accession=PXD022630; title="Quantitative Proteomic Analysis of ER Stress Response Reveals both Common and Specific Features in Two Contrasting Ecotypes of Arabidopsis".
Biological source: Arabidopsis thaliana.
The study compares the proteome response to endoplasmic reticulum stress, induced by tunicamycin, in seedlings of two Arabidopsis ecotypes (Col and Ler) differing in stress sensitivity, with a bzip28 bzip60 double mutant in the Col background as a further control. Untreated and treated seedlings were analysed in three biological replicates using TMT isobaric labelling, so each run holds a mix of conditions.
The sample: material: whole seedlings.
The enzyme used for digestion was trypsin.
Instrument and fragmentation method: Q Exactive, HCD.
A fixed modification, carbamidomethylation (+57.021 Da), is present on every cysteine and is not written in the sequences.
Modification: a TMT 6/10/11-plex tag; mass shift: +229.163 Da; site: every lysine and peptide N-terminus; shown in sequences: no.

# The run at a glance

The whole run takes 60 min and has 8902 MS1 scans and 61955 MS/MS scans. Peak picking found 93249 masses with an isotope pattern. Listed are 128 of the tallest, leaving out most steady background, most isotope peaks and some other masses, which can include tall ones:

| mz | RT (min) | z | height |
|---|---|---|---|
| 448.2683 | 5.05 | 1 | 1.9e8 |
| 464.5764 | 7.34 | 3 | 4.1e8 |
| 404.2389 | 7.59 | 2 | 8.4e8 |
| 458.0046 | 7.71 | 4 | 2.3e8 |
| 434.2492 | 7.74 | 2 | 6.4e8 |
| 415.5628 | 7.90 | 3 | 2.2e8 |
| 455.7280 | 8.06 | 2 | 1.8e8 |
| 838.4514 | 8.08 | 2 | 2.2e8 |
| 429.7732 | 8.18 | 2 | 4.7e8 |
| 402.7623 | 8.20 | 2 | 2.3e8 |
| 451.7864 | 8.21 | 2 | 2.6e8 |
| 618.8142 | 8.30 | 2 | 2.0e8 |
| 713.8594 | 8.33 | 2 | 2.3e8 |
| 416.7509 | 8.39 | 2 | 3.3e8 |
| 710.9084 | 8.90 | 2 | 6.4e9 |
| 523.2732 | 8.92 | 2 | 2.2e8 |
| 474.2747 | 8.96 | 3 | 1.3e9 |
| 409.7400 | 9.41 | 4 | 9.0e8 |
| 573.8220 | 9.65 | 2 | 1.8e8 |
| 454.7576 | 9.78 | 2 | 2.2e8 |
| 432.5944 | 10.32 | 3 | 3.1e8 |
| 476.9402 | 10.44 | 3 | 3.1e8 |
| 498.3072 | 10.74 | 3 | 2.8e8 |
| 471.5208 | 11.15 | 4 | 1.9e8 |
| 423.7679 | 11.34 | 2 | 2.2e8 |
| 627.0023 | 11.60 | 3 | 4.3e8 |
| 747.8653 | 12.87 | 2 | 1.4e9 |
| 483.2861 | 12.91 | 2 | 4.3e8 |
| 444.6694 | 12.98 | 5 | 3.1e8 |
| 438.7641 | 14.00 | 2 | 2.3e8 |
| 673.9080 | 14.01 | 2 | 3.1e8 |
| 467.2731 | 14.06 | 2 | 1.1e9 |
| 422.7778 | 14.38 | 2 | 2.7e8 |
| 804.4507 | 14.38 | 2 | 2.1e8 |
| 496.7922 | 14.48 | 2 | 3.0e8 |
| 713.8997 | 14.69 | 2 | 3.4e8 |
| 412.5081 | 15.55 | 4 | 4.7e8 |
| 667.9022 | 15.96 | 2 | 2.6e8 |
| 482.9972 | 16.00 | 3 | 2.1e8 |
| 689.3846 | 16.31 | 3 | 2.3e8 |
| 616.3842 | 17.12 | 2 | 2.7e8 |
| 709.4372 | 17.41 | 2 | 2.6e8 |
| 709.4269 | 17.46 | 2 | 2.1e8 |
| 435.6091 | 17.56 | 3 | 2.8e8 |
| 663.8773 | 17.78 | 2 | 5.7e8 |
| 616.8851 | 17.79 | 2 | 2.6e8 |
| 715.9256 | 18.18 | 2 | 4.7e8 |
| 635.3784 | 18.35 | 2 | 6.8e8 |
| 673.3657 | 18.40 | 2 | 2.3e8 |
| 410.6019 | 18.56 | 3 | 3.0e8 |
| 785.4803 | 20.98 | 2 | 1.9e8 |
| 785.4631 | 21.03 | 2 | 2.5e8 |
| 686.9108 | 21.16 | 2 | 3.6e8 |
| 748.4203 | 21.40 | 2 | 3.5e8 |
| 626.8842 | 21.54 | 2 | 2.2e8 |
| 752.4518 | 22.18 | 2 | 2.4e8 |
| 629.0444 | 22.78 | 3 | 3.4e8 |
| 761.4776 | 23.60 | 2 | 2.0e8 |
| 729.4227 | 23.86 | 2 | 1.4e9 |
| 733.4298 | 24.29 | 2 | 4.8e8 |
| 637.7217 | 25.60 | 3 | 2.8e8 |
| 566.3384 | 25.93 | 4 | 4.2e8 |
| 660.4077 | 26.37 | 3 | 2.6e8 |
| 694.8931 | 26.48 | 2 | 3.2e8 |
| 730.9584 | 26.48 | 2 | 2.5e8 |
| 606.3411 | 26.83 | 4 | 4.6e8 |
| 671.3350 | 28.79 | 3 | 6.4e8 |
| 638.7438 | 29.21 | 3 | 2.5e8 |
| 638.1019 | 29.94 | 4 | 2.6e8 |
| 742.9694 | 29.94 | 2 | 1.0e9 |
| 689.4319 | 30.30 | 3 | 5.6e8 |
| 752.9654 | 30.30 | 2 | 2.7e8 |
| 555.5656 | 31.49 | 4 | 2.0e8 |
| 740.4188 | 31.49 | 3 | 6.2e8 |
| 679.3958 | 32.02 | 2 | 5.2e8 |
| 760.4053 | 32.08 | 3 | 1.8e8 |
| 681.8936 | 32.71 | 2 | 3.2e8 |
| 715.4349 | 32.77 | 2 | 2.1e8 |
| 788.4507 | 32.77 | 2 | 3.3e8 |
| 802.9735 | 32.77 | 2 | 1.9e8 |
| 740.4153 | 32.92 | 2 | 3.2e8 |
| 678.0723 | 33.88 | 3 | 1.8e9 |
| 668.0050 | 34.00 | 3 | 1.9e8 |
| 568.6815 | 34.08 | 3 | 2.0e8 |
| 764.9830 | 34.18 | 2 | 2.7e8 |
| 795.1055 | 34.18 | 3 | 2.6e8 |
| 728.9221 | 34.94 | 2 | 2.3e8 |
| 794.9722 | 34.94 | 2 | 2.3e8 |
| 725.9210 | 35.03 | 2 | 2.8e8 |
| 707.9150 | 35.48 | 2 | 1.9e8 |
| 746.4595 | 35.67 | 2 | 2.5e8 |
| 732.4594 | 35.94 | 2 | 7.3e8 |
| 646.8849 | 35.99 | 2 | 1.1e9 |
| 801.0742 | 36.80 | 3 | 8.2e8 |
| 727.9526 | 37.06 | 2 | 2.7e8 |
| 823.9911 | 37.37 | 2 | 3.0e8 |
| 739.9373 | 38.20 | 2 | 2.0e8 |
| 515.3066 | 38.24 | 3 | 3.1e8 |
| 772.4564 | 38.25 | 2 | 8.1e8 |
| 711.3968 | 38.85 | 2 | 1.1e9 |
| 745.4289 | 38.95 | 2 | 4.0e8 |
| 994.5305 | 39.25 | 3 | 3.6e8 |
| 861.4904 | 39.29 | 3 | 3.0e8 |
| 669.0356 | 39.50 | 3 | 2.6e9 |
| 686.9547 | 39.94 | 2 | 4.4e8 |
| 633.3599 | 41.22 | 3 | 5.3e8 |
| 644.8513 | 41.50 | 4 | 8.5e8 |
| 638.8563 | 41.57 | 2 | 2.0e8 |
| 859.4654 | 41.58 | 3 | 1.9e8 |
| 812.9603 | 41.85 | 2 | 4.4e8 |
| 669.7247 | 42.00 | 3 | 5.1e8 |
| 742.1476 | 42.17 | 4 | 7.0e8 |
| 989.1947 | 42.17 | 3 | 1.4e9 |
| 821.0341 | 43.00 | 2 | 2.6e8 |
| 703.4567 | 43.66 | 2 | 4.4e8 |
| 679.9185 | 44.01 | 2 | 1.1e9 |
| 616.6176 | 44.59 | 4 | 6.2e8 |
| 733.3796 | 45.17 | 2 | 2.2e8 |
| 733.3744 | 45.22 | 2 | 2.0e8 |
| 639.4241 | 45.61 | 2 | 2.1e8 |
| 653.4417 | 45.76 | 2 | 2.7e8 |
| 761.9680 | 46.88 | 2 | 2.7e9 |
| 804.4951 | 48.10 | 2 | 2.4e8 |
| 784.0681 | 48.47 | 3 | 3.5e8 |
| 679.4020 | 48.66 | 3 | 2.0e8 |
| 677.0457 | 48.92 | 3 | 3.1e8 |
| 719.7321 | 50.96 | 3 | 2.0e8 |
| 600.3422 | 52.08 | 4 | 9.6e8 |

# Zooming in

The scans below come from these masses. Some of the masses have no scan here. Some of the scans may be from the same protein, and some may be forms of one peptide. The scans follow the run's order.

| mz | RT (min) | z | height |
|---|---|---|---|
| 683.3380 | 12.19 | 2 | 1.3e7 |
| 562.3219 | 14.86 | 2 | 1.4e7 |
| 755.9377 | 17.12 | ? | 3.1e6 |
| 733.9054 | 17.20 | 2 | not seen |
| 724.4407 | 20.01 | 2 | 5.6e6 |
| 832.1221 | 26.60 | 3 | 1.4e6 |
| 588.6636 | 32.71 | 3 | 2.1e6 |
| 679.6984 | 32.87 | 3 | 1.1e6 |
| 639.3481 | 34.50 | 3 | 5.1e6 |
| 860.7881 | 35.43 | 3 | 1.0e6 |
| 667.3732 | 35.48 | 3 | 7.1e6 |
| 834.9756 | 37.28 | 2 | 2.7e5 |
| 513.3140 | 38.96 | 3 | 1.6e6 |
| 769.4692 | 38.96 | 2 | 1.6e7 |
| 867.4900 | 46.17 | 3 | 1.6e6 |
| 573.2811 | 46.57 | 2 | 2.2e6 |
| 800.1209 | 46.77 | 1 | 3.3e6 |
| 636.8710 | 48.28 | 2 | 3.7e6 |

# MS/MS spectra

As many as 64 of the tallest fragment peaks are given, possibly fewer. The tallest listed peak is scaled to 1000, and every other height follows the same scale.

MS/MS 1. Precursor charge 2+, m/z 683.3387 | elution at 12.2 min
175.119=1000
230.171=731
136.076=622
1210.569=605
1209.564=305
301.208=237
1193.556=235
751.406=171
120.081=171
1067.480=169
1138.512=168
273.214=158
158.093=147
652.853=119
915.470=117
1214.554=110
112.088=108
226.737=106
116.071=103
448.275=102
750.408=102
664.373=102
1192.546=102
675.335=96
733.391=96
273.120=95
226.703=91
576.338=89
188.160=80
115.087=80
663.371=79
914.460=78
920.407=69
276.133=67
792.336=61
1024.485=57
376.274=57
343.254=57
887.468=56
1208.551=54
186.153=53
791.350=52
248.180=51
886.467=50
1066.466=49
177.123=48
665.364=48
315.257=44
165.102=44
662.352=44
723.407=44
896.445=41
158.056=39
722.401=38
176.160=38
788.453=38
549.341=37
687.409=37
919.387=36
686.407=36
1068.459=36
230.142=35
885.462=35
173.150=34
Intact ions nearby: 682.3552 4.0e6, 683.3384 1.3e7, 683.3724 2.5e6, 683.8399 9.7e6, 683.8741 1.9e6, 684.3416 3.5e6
Matched peaks:
* 175.119 = y_1 +R
* 301.208 = b_1 +A
* 448.275 = b_2 +F
* 576.338 = b_3 +Q
* 663.371 = b_4 +S
* 750.408 = b_5 +S
* 158.093 = y_1-NH3
* 273.120 = y_2-NH3
* 896.445 = b_6-NH3
* 273.214 = a_1
* 722.401 = a_5
* 112.088 = imm(R-NH3)
* 120.081 = imm(F)
* 136.076 = imm(Y)
* 230.171 = whole tag
Proposed peptides:
1. AFQSSYYDR | 99%
Protein: Aquaporin PIP2-2 (PIP2-2, P43287)

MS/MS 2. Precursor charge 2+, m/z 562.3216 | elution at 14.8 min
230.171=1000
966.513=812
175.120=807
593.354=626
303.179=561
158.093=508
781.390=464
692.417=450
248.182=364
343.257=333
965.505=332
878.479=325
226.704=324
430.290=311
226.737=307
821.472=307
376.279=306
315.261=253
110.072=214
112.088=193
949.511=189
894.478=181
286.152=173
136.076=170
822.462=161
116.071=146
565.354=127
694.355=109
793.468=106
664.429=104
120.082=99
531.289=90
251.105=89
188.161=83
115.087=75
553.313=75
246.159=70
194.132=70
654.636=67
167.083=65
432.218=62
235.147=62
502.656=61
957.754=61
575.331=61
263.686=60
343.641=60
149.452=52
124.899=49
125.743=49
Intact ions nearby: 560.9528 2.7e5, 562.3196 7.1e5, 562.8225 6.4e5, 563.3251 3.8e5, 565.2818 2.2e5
Matched peaks:
* 175.120 = y_1 +R
* 246.159 = y_2 +A
* 303.179 = y_3 +G
* 432.218 = y_4 +E
* 531.289 = y_5 +V
* 694.355 = y_6 +Y
* 781.390 = y_7 +S
* 343.257 = b_1 +L
* 430.290 = b_2 +S
* 593.354 = b_3 +Y
* 692.417 = b_4 +V
* 821.472 = b_5 +E
* 878.479 = b_6 +G
* 949.511 = b_7 +A
* 158.093 = y_1-NH3
* 286.152 = y_3-NH3
* 575.331 = b_3-H2O
* 315.261 = a_1
* 565.354 = a_3
* 664.429 = a_4
* 793.468 = a_5
* 553.313 = precursor-H2O 2+
* 251.105 = internal SY
* 112.088 = imm(R-NH3)
* 136.076 = imm(Y)
* 230.171 = whole tag
* 822.462 = b_5 13C
Proposed peptides:
1. LSYVEGAR | 99%
Protein: NAD(P)-binding Rossmann-fold superfamily protein (At3g20790, A0A384L043)

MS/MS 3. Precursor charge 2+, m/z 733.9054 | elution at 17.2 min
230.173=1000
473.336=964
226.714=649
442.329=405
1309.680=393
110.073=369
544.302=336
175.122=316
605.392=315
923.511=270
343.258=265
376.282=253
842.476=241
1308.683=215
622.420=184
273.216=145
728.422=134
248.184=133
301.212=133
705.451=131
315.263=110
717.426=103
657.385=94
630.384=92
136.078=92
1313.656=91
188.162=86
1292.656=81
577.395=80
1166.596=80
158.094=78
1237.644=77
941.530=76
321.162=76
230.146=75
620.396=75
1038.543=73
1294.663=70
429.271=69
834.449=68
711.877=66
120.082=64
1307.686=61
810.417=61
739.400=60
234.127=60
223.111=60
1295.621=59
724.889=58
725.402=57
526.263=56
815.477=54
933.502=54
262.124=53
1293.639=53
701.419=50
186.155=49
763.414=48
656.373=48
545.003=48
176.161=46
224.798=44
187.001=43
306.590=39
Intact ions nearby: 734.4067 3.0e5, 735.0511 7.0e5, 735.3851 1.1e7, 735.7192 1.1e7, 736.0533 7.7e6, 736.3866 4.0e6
Matched peaks:
* 175.122 = y_1 +R
* 526.263 = y_4 +TSY
* 739.400 = y_6 +NV
* 810.417 = y_7 +A
* 923.511 = y_8 +L
* 1038.543 = y_9 +D
* 1166.596 = y_10 +Q
* 301.212 = b_1 +A
* 429.271 = b_2 +Q
* 544.302 = b_3 +D
* 657.385 = b_4 +L
* 728.422 = b_5 +A
* 842.476 = b_6 +N
* 941.530 = b_7 +V
* 1292.656 = b_10 +TSY
* 158.094 = y_1-NH3
* 321.162 = y_2-NH3
* 273.216 = a_1
* 724.889 = precursor-H2O 2+
* 725.402 = precursor-NH3 2+
* 136.078 = imm(Y)
* 230.173 = whole tag
* 1293.639 = b_10 13C
* 1294.663 = b_10 13C2
Proposed peptides:
1. AQDLANVTSYR | 99%
Protein: Protein NAP1 (NAP1, Q5S2C4)

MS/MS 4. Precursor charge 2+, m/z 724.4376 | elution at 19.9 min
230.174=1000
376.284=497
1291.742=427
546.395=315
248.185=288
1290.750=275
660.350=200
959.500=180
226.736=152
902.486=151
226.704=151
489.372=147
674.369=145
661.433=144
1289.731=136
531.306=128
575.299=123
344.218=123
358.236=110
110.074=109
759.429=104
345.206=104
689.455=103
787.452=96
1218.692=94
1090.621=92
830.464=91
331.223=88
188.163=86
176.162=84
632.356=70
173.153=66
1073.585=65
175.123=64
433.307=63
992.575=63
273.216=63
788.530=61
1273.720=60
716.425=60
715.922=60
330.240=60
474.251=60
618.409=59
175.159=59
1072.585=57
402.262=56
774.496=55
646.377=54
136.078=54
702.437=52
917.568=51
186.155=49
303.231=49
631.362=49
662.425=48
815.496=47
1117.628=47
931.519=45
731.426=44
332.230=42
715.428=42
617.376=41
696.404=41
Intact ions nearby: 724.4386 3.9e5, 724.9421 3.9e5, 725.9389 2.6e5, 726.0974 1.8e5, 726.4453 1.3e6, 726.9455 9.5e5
Matched peaks:
* 376.284 = y_1 +K
* 489.372 = y_2 +L
* 618.409 = y_3 +E
* 689.455 = y_4 +A
* 788.530 = y_5 +V
* 917.568 = y_6 +E
* 1117.628 = y_8 +AE
* 331.223 = b_1 +T
* 402.262 = b_2 +A
* 531.306 = b_3 +E
* 660.350 = b_4 +E
* 759.429 = b_5 +V
* 830.464 = b_6 +A
* 959.500 = b_7 +E
* 1072.585 = b_8 +L
* 303.231 = a_1
* 632.356 = a_4
* 731.426 = a_5
* 931.519 = a_7
* 715.428 = precursor-H2O 2+
* 715.922 = precursor-NH3 2+
* 230.174 = whole tag
* 332.230 = b_1 13C
* 716.425 = precursor-NH3 2+ 13C
* 1073.585 = b_8 13C
Proposed peptides:
1. TAEEVAELK | 99%
Protein: Peroxisomal and mitochondrial division factor 1 (PMD1, Q9LXR8)

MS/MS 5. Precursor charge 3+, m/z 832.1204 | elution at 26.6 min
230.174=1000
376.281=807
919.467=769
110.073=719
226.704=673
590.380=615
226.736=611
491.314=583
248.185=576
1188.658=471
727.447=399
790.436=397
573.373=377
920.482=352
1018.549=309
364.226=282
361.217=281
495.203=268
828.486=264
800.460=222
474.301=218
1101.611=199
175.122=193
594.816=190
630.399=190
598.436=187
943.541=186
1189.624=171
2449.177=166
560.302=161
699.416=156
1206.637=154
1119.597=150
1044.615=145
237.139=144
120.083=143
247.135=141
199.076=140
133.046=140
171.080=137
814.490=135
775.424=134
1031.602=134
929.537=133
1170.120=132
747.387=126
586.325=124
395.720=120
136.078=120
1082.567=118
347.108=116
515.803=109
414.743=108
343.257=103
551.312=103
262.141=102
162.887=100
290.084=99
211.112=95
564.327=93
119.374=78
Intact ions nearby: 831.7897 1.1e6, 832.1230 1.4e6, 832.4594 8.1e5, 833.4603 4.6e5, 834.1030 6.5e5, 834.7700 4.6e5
Matched peaks:
* 376.281 = y_1 +K
* 491.314 = y_2 +D
* 590.380 = y_3 +V
* 727.447 = y_4 +H
* 364.226 = y_4 2+
* 828.486 = y_5 +T
* 414.743 = y_5 2+
* 929.537 = y_6 +T
* 515.803 = y_7 2+ +T
* 1101.611 = y_8 +A
* 551.312 = y_8 2+
* 1188.658 = y_9 +S
* 594.816 = y_9 2+
* 361.217 = b_1 +M
* 474.301 = b_2 +L
* 573.373 = b_3 +V
* 630.399 = b_4 +G
* 790.436 = b_5 +C
* 919.467 = b_6 +E
* 1018.549 = b_7 +V
* 1119.597 = b_8 +T
* 1206.637 = b_9 +S
* 586.325 = y_9-NH3 2+
* 237.139 = internal HV
* 290.084 = internal CE
* 347.108 = internal GCE
* 110.073 = imm(H)
* 133.046 = imm(C(cam))
* 230.174 = whole tag
* 920.482 = b_6 13C
Proposed peptides:
1. MLVGCEVTSVSATTTHVDK with an M+1 precursor | 99%
Protein: NAD(P)-binding Rossmann-fold superfamily protein (At3g20790, A0A384L043)

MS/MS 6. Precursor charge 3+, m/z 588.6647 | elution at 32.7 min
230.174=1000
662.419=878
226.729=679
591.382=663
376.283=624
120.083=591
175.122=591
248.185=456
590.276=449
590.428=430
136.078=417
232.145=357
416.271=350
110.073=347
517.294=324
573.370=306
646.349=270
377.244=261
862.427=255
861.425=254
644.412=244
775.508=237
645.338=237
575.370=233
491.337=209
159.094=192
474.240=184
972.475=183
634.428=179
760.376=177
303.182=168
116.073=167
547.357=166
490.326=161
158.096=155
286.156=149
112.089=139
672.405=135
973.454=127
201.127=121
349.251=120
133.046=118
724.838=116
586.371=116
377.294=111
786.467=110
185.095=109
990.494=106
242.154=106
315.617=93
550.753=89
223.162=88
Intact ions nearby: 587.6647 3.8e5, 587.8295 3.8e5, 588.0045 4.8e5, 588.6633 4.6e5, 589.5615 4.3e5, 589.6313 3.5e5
Matched peaks:
* 175.122 = y_1 +R
* 303.182 = y_2 +Q
* 416.271 = y_3 +L
* 645.338 = y_5 +ND
* 760.376 = y_6 +D
* 861.425 = y_7 +T
* 377.244 = b_1 +F
* 490.326 = b_2 +L
* 591.382 = b_3 +T
* 662.419 = b_4 +A
* 775.508 = b_5 +L
* 158.096 = y_1-NH3
* 286.156 = y_2-NH3
* 972.475 = y_8-NH3
* 573.370 = b_3-H2O
* 644.412 = b_4-H2O
* 349.251 = a_1
* 634.428 = a_4
* 112.089 = imm(R-NH3)
* 120.083 = imm(F)
* 230.174 = whole tag
* 862.427 = y_7 13C
Proposed peptides:
1. FLTALQTDNDLQR | 99%
Protein: Protein NAP1 (NAP1, Q5S2C4)

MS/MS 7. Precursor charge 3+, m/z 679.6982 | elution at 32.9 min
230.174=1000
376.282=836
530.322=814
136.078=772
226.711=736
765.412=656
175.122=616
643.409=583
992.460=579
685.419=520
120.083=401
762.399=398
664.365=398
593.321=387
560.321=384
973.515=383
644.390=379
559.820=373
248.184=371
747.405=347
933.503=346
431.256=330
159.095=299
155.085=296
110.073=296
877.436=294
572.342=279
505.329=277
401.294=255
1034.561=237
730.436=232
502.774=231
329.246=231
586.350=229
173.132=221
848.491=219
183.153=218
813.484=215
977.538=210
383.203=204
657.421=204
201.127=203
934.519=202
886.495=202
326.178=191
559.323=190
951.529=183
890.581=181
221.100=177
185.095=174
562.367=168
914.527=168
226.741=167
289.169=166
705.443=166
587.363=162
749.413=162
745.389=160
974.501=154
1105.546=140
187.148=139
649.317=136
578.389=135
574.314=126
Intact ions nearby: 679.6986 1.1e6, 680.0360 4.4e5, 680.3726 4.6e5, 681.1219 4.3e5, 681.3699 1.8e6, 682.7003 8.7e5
Matched peaks:
* 175.122 = y_1 +R
* 401.294 = y_3 +LI
* 587.363 = y_5 +AD
* 644.390 = y_6 +G
* 886.495 = y_8 +NQ
* 973.515 = y_9 +S
* 593.321 = b_3 +FTD
* 664.365 = b_4 +A
* 765.412 = b_5 +T
* 951.529 = b_7 +VS
* 747.405 = b_5-H2O
* 933.503 = b_7-H2O
* 120.083 = imm(F)
* 230.174 = whole tag
* 934.519 = b_7-H2O 13C
Proposed peptides:
1. FTDATVSISNQGADLIR | 90%
Protein: Exocyst complex component SEC8 (SEC8, Q93YU5)

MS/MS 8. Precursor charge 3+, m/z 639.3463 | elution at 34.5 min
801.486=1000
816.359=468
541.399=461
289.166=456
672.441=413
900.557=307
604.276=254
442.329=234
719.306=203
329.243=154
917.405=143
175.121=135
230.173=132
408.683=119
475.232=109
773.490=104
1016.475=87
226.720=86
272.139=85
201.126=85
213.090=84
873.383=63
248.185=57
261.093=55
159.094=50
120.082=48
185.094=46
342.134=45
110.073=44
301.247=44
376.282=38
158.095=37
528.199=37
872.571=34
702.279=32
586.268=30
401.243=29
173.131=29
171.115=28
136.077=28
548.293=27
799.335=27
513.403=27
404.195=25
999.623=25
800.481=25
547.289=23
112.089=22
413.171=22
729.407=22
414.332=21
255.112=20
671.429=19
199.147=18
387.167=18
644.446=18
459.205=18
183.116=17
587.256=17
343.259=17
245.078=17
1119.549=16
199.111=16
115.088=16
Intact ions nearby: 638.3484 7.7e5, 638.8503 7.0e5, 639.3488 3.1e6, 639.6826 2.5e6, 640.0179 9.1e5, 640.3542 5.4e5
Matched peaks:
* 175.121 = y_1 +R
* 289.166 = y_2 +N
* 404.195 = y_3 +D
* 475.232 = y_4 +A
* 604.276 = y_5 +E
* 719.306 = y_6 +D
* 816.359 = y_7 +P
* 408.683 = y_7 2+
* 917.405 = y_8 +T
* 459.205 = y_8 2+
* 1016.475 = y_9 +V
* 329.243 = b_1 +V
* 442.329 = b_2 +I
* 541.399 = b_3 +V
* 672.441 = b_4 +M
* 801.486 = b_5 +E
* 900.557 = b_6 +V
* 999.623 = b_7 +V
* 158.095 = y_1-NH3
* 272.139 = y_2-NH3
* 387.167 = y_3-NH3
* 586.268 = y_5-H2O
* 587.256 = y_5-NH3
* 702.279 = y_6-NH3
* 799.335 = y_7-NH3
* 301.247 = a_1
* 414.332 = a_2
* 513.403 = a_3
* 644.446 = a_4
* 773.490 = a_5
* 872.571 = a_6
* 171.115 = internal TP-CO
* 173.131 = internal VT-CO
* 183.116 = internal VT-H2O
* 185.094 = internal PD-CO
* 199.111 = internal TP
* 199.147 = internal VV
* 201.126 = internal VT
* 213.090 = internal PD
* 245.078 = internal DE
* 261.093 = internal ME
* 342.134 = internal PDE
* 413.171 = internal PDEA
* 528.199 = internal PDEAD
* 112.089 = imm(R-NH3)
* 230.173 = whole tag
Proposed peptides:
1. VIVMEVVTPDEADNR | 99%
Protein: Indole glucosinolate O-methyltransferase 5 (IGMT5, Q9SRD4)

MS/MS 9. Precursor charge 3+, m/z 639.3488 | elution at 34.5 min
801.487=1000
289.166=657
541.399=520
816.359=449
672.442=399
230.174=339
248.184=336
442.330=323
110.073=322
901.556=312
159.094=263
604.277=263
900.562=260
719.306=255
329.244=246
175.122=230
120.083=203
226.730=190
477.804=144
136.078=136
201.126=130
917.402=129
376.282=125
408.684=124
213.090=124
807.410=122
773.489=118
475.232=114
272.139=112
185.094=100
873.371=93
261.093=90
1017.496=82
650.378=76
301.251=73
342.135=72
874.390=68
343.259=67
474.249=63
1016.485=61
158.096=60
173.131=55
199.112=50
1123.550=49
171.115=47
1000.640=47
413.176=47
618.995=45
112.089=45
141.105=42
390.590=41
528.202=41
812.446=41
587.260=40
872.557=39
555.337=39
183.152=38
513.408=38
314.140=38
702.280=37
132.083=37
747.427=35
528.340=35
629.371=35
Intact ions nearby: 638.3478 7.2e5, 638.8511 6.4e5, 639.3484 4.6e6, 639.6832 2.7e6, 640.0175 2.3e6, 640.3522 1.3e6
The same precursor as scan 8 and at about the same time. Recurring here: that scan's y_2, y_4, y_5, y_6, y_7, y_7 2+, y_8 and y_9.
Matched peaks:
* 175.122 = y_1 +R
* 289.166 = y_2 +N
* 475.232 = y_4 +AD
* 604.277 = y_5 +E
* 719.306 = y_6 +D
* 816.359 = y_7 +P
* 408.684 = y_7 2+
* 917.402 = y_8 +T
* 1016.485 = y_9 +V
* 329.244 = b_1 +V
* 442.330 = b_2 +I
* 541.399 = b_3 +V
* 672.442 = b_4 +M
* 801.487 = b_5 +E
* 900.562 = b_6 +V
* 158.096 = y_1-NH3
* 272.139 = y_2-NH3
* 702.280 = y_6-NH3
* 301.251 = a_1
* 513.408 = a_3
* 773.489 = a_5
* 872.557 = a_6
* 171.115 = internal TP-CO
* 173.131 = internal VT-CO
* 185.094 = internal PD-CO
* 199.112 = internal TP
* 201.126 = internal VT
* 213.090 = internal PD
* 261.093 = internal ME
* 314.140 = internal TPD
* 342.135 = internal PDE
* 413.176 = internal PDEA
* 528.202 = internal PDEAD
* 112.089 = imm(R-NH3)
* 230.174 = whole tag
Proposed peptides:
1. VIVMEVVTPDEADNR | 99%
Protein: Indole glucosinolate O-methyltransferase 5 (IGMT5, Q9SRD4)

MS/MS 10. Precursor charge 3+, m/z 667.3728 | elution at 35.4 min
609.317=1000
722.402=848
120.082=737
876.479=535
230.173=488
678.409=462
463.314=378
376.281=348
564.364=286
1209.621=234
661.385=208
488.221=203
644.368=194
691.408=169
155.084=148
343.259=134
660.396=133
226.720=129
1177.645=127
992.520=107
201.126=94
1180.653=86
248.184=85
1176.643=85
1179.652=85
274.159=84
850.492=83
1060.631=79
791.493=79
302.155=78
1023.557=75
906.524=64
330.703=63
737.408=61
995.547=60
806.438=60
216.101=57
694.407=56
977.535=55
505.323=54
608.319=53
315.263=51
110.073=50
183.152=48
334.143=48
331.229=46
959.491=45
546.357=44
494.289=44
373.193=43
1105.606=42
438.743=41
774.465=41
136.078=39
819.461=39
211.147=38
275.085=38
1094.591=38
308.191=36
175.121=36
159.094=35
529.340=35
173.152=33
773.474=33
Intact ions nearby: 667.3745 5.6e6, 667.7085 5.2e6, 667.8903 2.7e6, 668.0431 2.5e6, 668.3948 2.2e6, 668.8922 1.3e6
Matched peaks:
* 376.281 = y_1 +K
* 463.314 = y_2 +S
* 564.364 = y_3 +T
* 678.409 = y_4 +N
* 791.493 = y_5 +I
* 906.524 = y_6 +D
* 494.289 = b_2 +TY
* 609.317 = b_3 +D
* 722.402 = b_4 +L
* 819.461 = b_5 +P
* 876.479 = b_6 +G
* 1023.557 = b_7 +F
* 1094.591 = b_8 +A
* 1209.621 = b_9 +D
* 546.357 = y_3-H2O
* 660.396 = y_4-H2O
* 330.703 = y_4-H2O 2+
* 774.465 = y_5-NH3
* 694.407 = a_4
* 995.547 = a_7
* 155.084 = internal PG
* 183.152 = internal LP-CO
* 211.147 = internal LP
* 216.101 = internal NT
* 302.155 = internal PGF
* 334.143 = internal FAD
* 373.193 = internal PGFA
* 488.221 = internal PGFAD
* 120.082 = imm(F)
* 136.078 = imm(Y)
* 230.173 = whole tag
Proposed peptides:
1. TYDLPGFADINTSK | 99%
Protein: Peptidyl-prolyl cis-trans isomerase CYP21-4 (CYP21-4, Q9C835)

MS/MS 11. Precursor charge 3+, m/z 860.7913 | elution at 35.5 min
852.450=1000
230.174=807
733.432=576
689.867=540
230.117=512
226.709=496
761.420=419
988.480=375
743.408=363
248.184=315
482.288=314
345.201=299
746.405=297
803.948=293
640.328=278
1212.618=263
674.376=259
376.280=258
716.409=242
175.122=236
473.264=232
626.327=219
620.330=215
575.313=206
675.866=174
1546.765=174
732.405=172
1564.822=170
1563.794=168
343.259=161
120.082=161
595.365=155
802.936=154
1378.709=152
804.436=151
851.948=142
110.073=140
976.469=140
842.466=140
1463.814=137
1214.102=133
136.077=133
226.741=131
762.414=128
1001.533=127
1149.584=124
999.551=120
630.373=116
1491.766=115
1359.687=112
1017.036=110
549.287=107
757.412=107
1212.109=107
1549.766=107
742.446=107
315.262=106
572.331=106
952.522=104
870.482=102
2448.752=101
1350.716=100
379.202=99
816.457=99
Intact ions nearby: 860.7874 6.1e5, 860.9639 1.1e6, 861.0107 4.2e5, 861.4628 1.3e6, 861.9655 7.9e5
Matched peaks:
* 175.122 = y_1 +R
* 976.469 = y_8
* 343.259 = b_1 +L
* 630.373 = b_4 +TGE
* 1001.533 = b_7 +IEE
* 802.936 = b_10 2+ +MKD
* 852.450 = b_11 2+ +V
* 952.522 = b_13 2+ +EA
* 1017.036 = b_14 2+ +E
* 315.262 = a_1
* 230.174 = whole tag
Proposed peptides:
1. LTGEIEEMKDVEAEMNQR | 90%
Protein: Peroxisomal and mitochondrial division factor 1 (PMD1, Q9LXR8)

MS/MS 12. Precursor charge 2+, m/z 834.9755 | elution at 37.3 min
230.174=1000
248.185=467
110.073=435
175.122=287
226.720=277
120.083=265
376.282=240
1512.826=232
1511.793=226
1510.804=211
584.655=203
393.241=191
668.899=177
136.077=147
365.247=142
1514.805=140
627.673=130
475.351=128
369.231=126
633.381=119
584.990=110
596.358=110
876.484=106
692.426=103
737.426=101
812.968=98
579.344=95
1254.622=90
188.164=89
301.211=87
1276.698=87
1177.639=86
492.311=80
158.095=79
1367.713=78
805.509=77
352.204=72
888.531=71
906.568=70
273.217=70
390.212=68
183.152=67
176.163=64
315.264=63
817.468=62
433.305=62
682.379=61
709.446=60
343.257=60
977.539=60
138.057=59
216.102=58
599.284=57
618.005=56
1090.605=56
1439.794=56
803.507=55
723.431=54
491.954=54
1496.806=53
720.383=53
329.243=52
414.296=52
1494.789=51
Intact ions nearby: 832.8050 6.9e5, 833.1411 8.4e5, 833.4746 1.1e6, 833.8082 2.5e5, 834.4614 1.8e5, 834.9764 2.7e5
Matched peaks:
* 175.122 = y_1 +R
* 390.212 = y_3 +SQ
* 977.539 = y_8
* 1090.605 = y_9 +L
* 1177.639 = y_10 +S
* 1276.698 = y_11 +V
* 393.241 = b_1 +Y
* 492.311 = b_2 +V
* 579.344 = b_3 +S
* 692.426 = b_4 +L
* 805.509 = b_5 +L
* 906.568 = b_6 +T
* 158.095 = y_1-NH3
* 599.284 = y_5-NH3
* 365.247 = a_1
* 120.083 = imm(F)
* 136.077 = imm(Y)
* 230.174 = whole tag
Proposed peptides:
1. YVSLLTFPESQR | 99%
Protein: Peptidase A1 domain-containing protein (At1g66180, A0A5S9WPU0)

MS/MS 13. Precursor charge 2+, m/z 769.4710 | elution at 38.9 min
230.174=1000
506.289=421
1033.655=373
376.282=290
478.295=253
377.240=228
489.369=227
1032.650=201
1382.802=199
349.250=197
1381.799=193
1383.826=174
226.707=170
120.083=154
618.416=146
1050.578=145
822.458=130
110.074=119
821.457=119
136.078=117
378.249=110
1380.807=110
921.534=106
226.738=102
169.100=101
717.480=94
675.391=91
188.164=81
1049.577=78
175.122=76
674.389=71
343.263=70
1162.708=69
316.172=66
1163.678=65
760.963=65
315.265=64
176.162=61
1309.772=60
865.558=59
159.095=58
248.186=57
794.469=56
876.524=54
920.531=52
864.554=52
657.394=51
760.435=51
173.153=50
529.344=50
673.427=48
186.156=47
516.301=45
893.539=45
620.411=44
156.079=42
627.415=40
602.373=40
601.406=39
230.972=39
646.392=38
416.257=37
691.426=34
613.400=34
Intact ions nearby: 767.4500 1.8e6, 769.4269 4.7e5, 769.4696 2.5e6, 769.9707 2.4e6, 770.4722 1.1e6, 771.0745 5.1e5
Matched peaks:
* 376.282 = y_1 +K
* 489.369 = y_2 +L
* 618.416 = y_3 +E
* 717.480 = y_4 +V
* 864.554 = y_5 +F
* 1032.650 = y_7 +PA
* 377.240 = b_1 +F
* 506.289 = b_2 +E
* 674.389 = b_4 +PA
* 821.457 = b_5 +F
* 920.531 = b_6 +V
* 1049.577 = b_7 +E
* 349.250 = a_1
* 478.295 = a_2
* 646.392 = a_4
* 760.963 = precursor-NH3 2+
* 316.172 = internal PAF
* 120.083 = imm(F)
* 230.174 = whole tag
* 378.249 = b_1 13C
Proposed peptides:
1. FEPAFVELK | 99%
Protein: NAD(P)-binding Rossmann-fold superfamily protein (At3g20790, A0A384L043)

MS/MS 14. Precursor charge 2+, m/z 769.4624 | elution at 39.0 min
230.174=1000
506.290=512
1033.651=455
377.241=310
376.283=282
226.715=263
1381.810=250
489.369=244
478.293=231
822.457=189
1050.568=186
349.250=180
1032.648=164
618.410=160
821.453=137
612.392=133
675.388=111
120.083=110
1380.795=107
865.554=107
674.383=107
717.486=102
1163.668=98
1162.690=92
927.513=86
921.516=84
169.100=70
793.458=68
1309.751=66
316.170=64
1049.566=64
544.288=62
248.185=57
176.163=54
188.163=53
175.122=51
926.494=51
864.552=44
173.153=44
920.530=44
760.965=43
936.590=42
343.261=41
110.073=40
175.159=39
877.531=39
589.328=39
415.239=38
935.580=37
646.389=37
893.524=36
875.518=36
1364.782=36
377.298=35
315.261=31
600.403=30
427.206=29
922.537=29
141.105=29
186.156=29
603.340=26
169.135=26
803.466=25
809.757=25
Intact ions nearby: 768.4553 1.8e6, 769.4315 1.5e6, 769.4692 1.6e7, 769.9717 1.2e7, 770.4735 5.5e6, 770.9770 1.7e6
The same precursor as scan 13 and at about the same time. Recurring here: that scan's b_6, b_7, y_1, y_2, y_3, y_4, y_5 and y_7.
Matched peaks:
* 376.283 = y_1 +K
* 489.369 = y_2 +L
* 618.410 = y_3 +E
* 717.486 = y_4 +V
* 864.552 = y_5 +F
* 935.580 = y_6 +A
* 1032.648 = y_7 +P
* 377.241 = b_1 +F
* 506.290 = b_2 +E
* 603.340 = b_3 +P
* 674.383 = b_4 +A
* 821.453 = b_5 +F
* 920.530 = b_6 +V
* 1049.566 = b_7 +E
* 600.403 = y_3-H2O
* 349.250 = a_1
* 478.293 = a_2
* 646.389 = a_4
* 793.458 = a_5
* 760.965 = precursor-NH3 2+
* 316.170 = internal PAF
* 415.239 = internal PAFV
* 544.288 = internal PAFVE
* 120.083 = imm(F)
* 230.174 = whole tag
* 936.590 = y_6 13C
Proposed peptides:
1. FEPAFVELK | 99%
Protein: NAD(P)-binding Rossmann-fold superfamily protein (At3g20790, A0A384L043)

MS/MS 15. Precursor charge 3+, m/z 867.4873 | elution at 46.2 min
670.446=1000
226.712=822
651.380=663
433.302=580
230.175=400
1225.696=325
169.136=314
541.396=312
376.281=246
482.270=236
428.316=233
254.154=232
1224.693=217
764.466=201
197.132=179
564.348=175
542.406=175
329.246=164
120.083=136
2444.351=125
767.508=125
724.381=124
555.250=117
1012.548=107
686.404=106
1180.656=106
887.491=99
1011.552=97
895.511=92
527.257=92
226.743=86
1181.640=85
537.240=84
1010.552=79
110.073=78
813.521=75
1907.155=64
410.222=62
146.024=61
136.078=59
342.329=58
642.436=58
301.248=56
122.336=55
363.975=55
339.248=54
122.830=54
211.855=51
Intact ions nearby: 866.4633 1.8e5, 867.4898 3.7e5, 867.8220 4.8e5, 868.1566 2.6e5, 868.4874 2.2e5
Matched peaks:
* 376.281 = y_1 +K
* 433.302 = y_2 +G
* 564.348 = y_3 +M
* 651.380 = y_4 +S
* 764.466 = y_5 +I
* 895.511 = y_6 +M
* 1010.552 = y_7 +D
* 1180.656 = y_9 +GL
* 329.246 = b_1 +V
* 428.316 = b_2 +V
* 541.396 = b_3 +I
* 670.446 = b_4 +E
* 767.508 = b_5 +P
* 1224.693 = b_10
* 301.248 = a_1
* 169.136 = internal PV-CO
* 197.132 = internal PV
* 254.154 = internal PVG
* 482.270 = internal PVGLD
* 555.250 = internal PPSGSE
* 230.175 = whole tag
* 542.406 = b_3 13C
* 1011.552 = y_7 13C
* 1012.548 = y_7 13C2
* 1181.640 = y_9 13C
* 1225.696 = b_10 13C
Proposed peptides:
1. VVIEPPSGSEPVGLDMISMGK | 99%
Protein: Beta-galactosidase 10 (BGAL10, Q9FN08)

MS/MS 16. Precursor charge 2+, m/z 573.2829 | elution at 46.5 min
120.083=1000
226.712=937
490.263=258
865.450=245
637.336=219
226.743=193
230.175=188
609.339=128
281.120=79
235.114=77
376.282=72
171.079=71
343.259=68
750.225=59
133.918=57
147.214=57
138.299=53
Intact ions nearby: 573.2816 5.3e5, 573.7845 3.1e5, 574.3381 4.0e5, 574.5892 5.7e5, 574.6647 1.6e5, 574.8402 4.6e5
Matched peaks:
* 281.120 = y_2 +FD
* 490.263 = b_2 +ME
* 637.336 = b_3 +F
* 865.450 = b_5 +LD
* 609.339 = a_3
* 120.083 = imm(F)
Proposed peptides:
1. MEFLDFD | 98%
Protein: Sm-like protein LSM1B (LSM1B, Q8LFL8)

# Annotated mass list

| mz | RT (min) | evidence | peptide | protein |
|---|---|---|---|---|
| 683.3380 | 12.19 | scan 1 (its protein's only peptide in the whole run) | AFQSSYYDR | PIP2-2 (rests on one peptide) |
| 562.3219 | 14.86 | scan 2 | LSYVEGAR | NAD(P)-binding Rossmann-fold superfamily protein (A0A384L043) |
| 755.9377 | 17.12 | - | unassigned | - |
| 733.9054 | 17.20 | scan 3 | AQDLANVTSYR | NAP1 |
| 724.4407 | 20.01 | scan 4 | TAEEVAELK | PMD1 |
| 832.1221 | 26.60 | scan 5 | MLVGCEVTSVSATTTHVDK with an M+1 precursor | NAD(P)-binding Rossmann-fold superfamily protein (A0A384L043) |
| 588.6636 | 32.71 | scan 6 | FLTALQTDNDLQR | NAP1 |
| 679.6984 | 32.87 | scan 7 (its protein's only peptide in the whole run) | FTDATVSISNQGADLIR | SEC8 (rests on one peptide) |
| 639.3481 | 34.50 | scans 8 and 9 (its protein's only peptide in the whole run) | VIVMEVVTPDEADNR | IGMT5 (rests on one peptide) |
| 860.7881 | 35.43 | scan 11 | LTGEIEEMKDVEAEMNQR | PMD1 |
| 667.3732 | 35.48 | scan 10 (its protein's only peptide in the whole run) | TYDLPGFADINTSK | CYP21-4 (rests on one peptide) |
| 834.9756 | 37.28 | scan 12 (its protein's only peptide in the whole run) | YVSLLTFPESQR | Peptidase A1 domain-containing protein (A0A5S9WPU0) (rests on one peptide) |
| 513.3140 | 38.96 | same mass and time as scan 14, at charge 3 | FEPAFVELK | NAD(P)-binding Rossmann-fold superfamily protein (A0A384L043) |
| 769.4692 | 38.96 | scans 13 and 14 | FEPAFVELK | NAD(P)-binding Rossmann-fold superfamily protein (A0A384L043) |
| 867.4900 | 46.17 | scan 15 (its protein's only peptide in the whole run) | VVIEPPSGSEPVGLDMISMGK | BGAL10 (rests on one peptide) |
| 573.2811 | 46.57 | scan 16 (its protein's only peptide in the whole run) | MEFLDFD | LSM1B (rests on one peptide) |
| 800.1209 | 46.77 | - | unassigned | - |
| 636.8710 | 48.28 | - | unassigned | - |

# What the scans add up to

- Scans 2, 5, 13 and 14: 3 peptides of NAD(P)-binding Rossmann-fold superfamily protein (At3g20790, A0A384L043). These scans cover residues 145-153, 206-224 and 324-331 of its 355 residues.
- Scans 3 and 6: 2 peptides of Protein NAP1 (NAP1, Q5S2C4). These scans cover residues 313-323 and 859-871 of its 1425 residues.
- Scans 4 and 11: 2 peptides of Peroxisomal and mitochondrial division factor 1 (PMD1, Q9LXR8). These scans cover residues 53-70 and 119-127 of its 318 residues.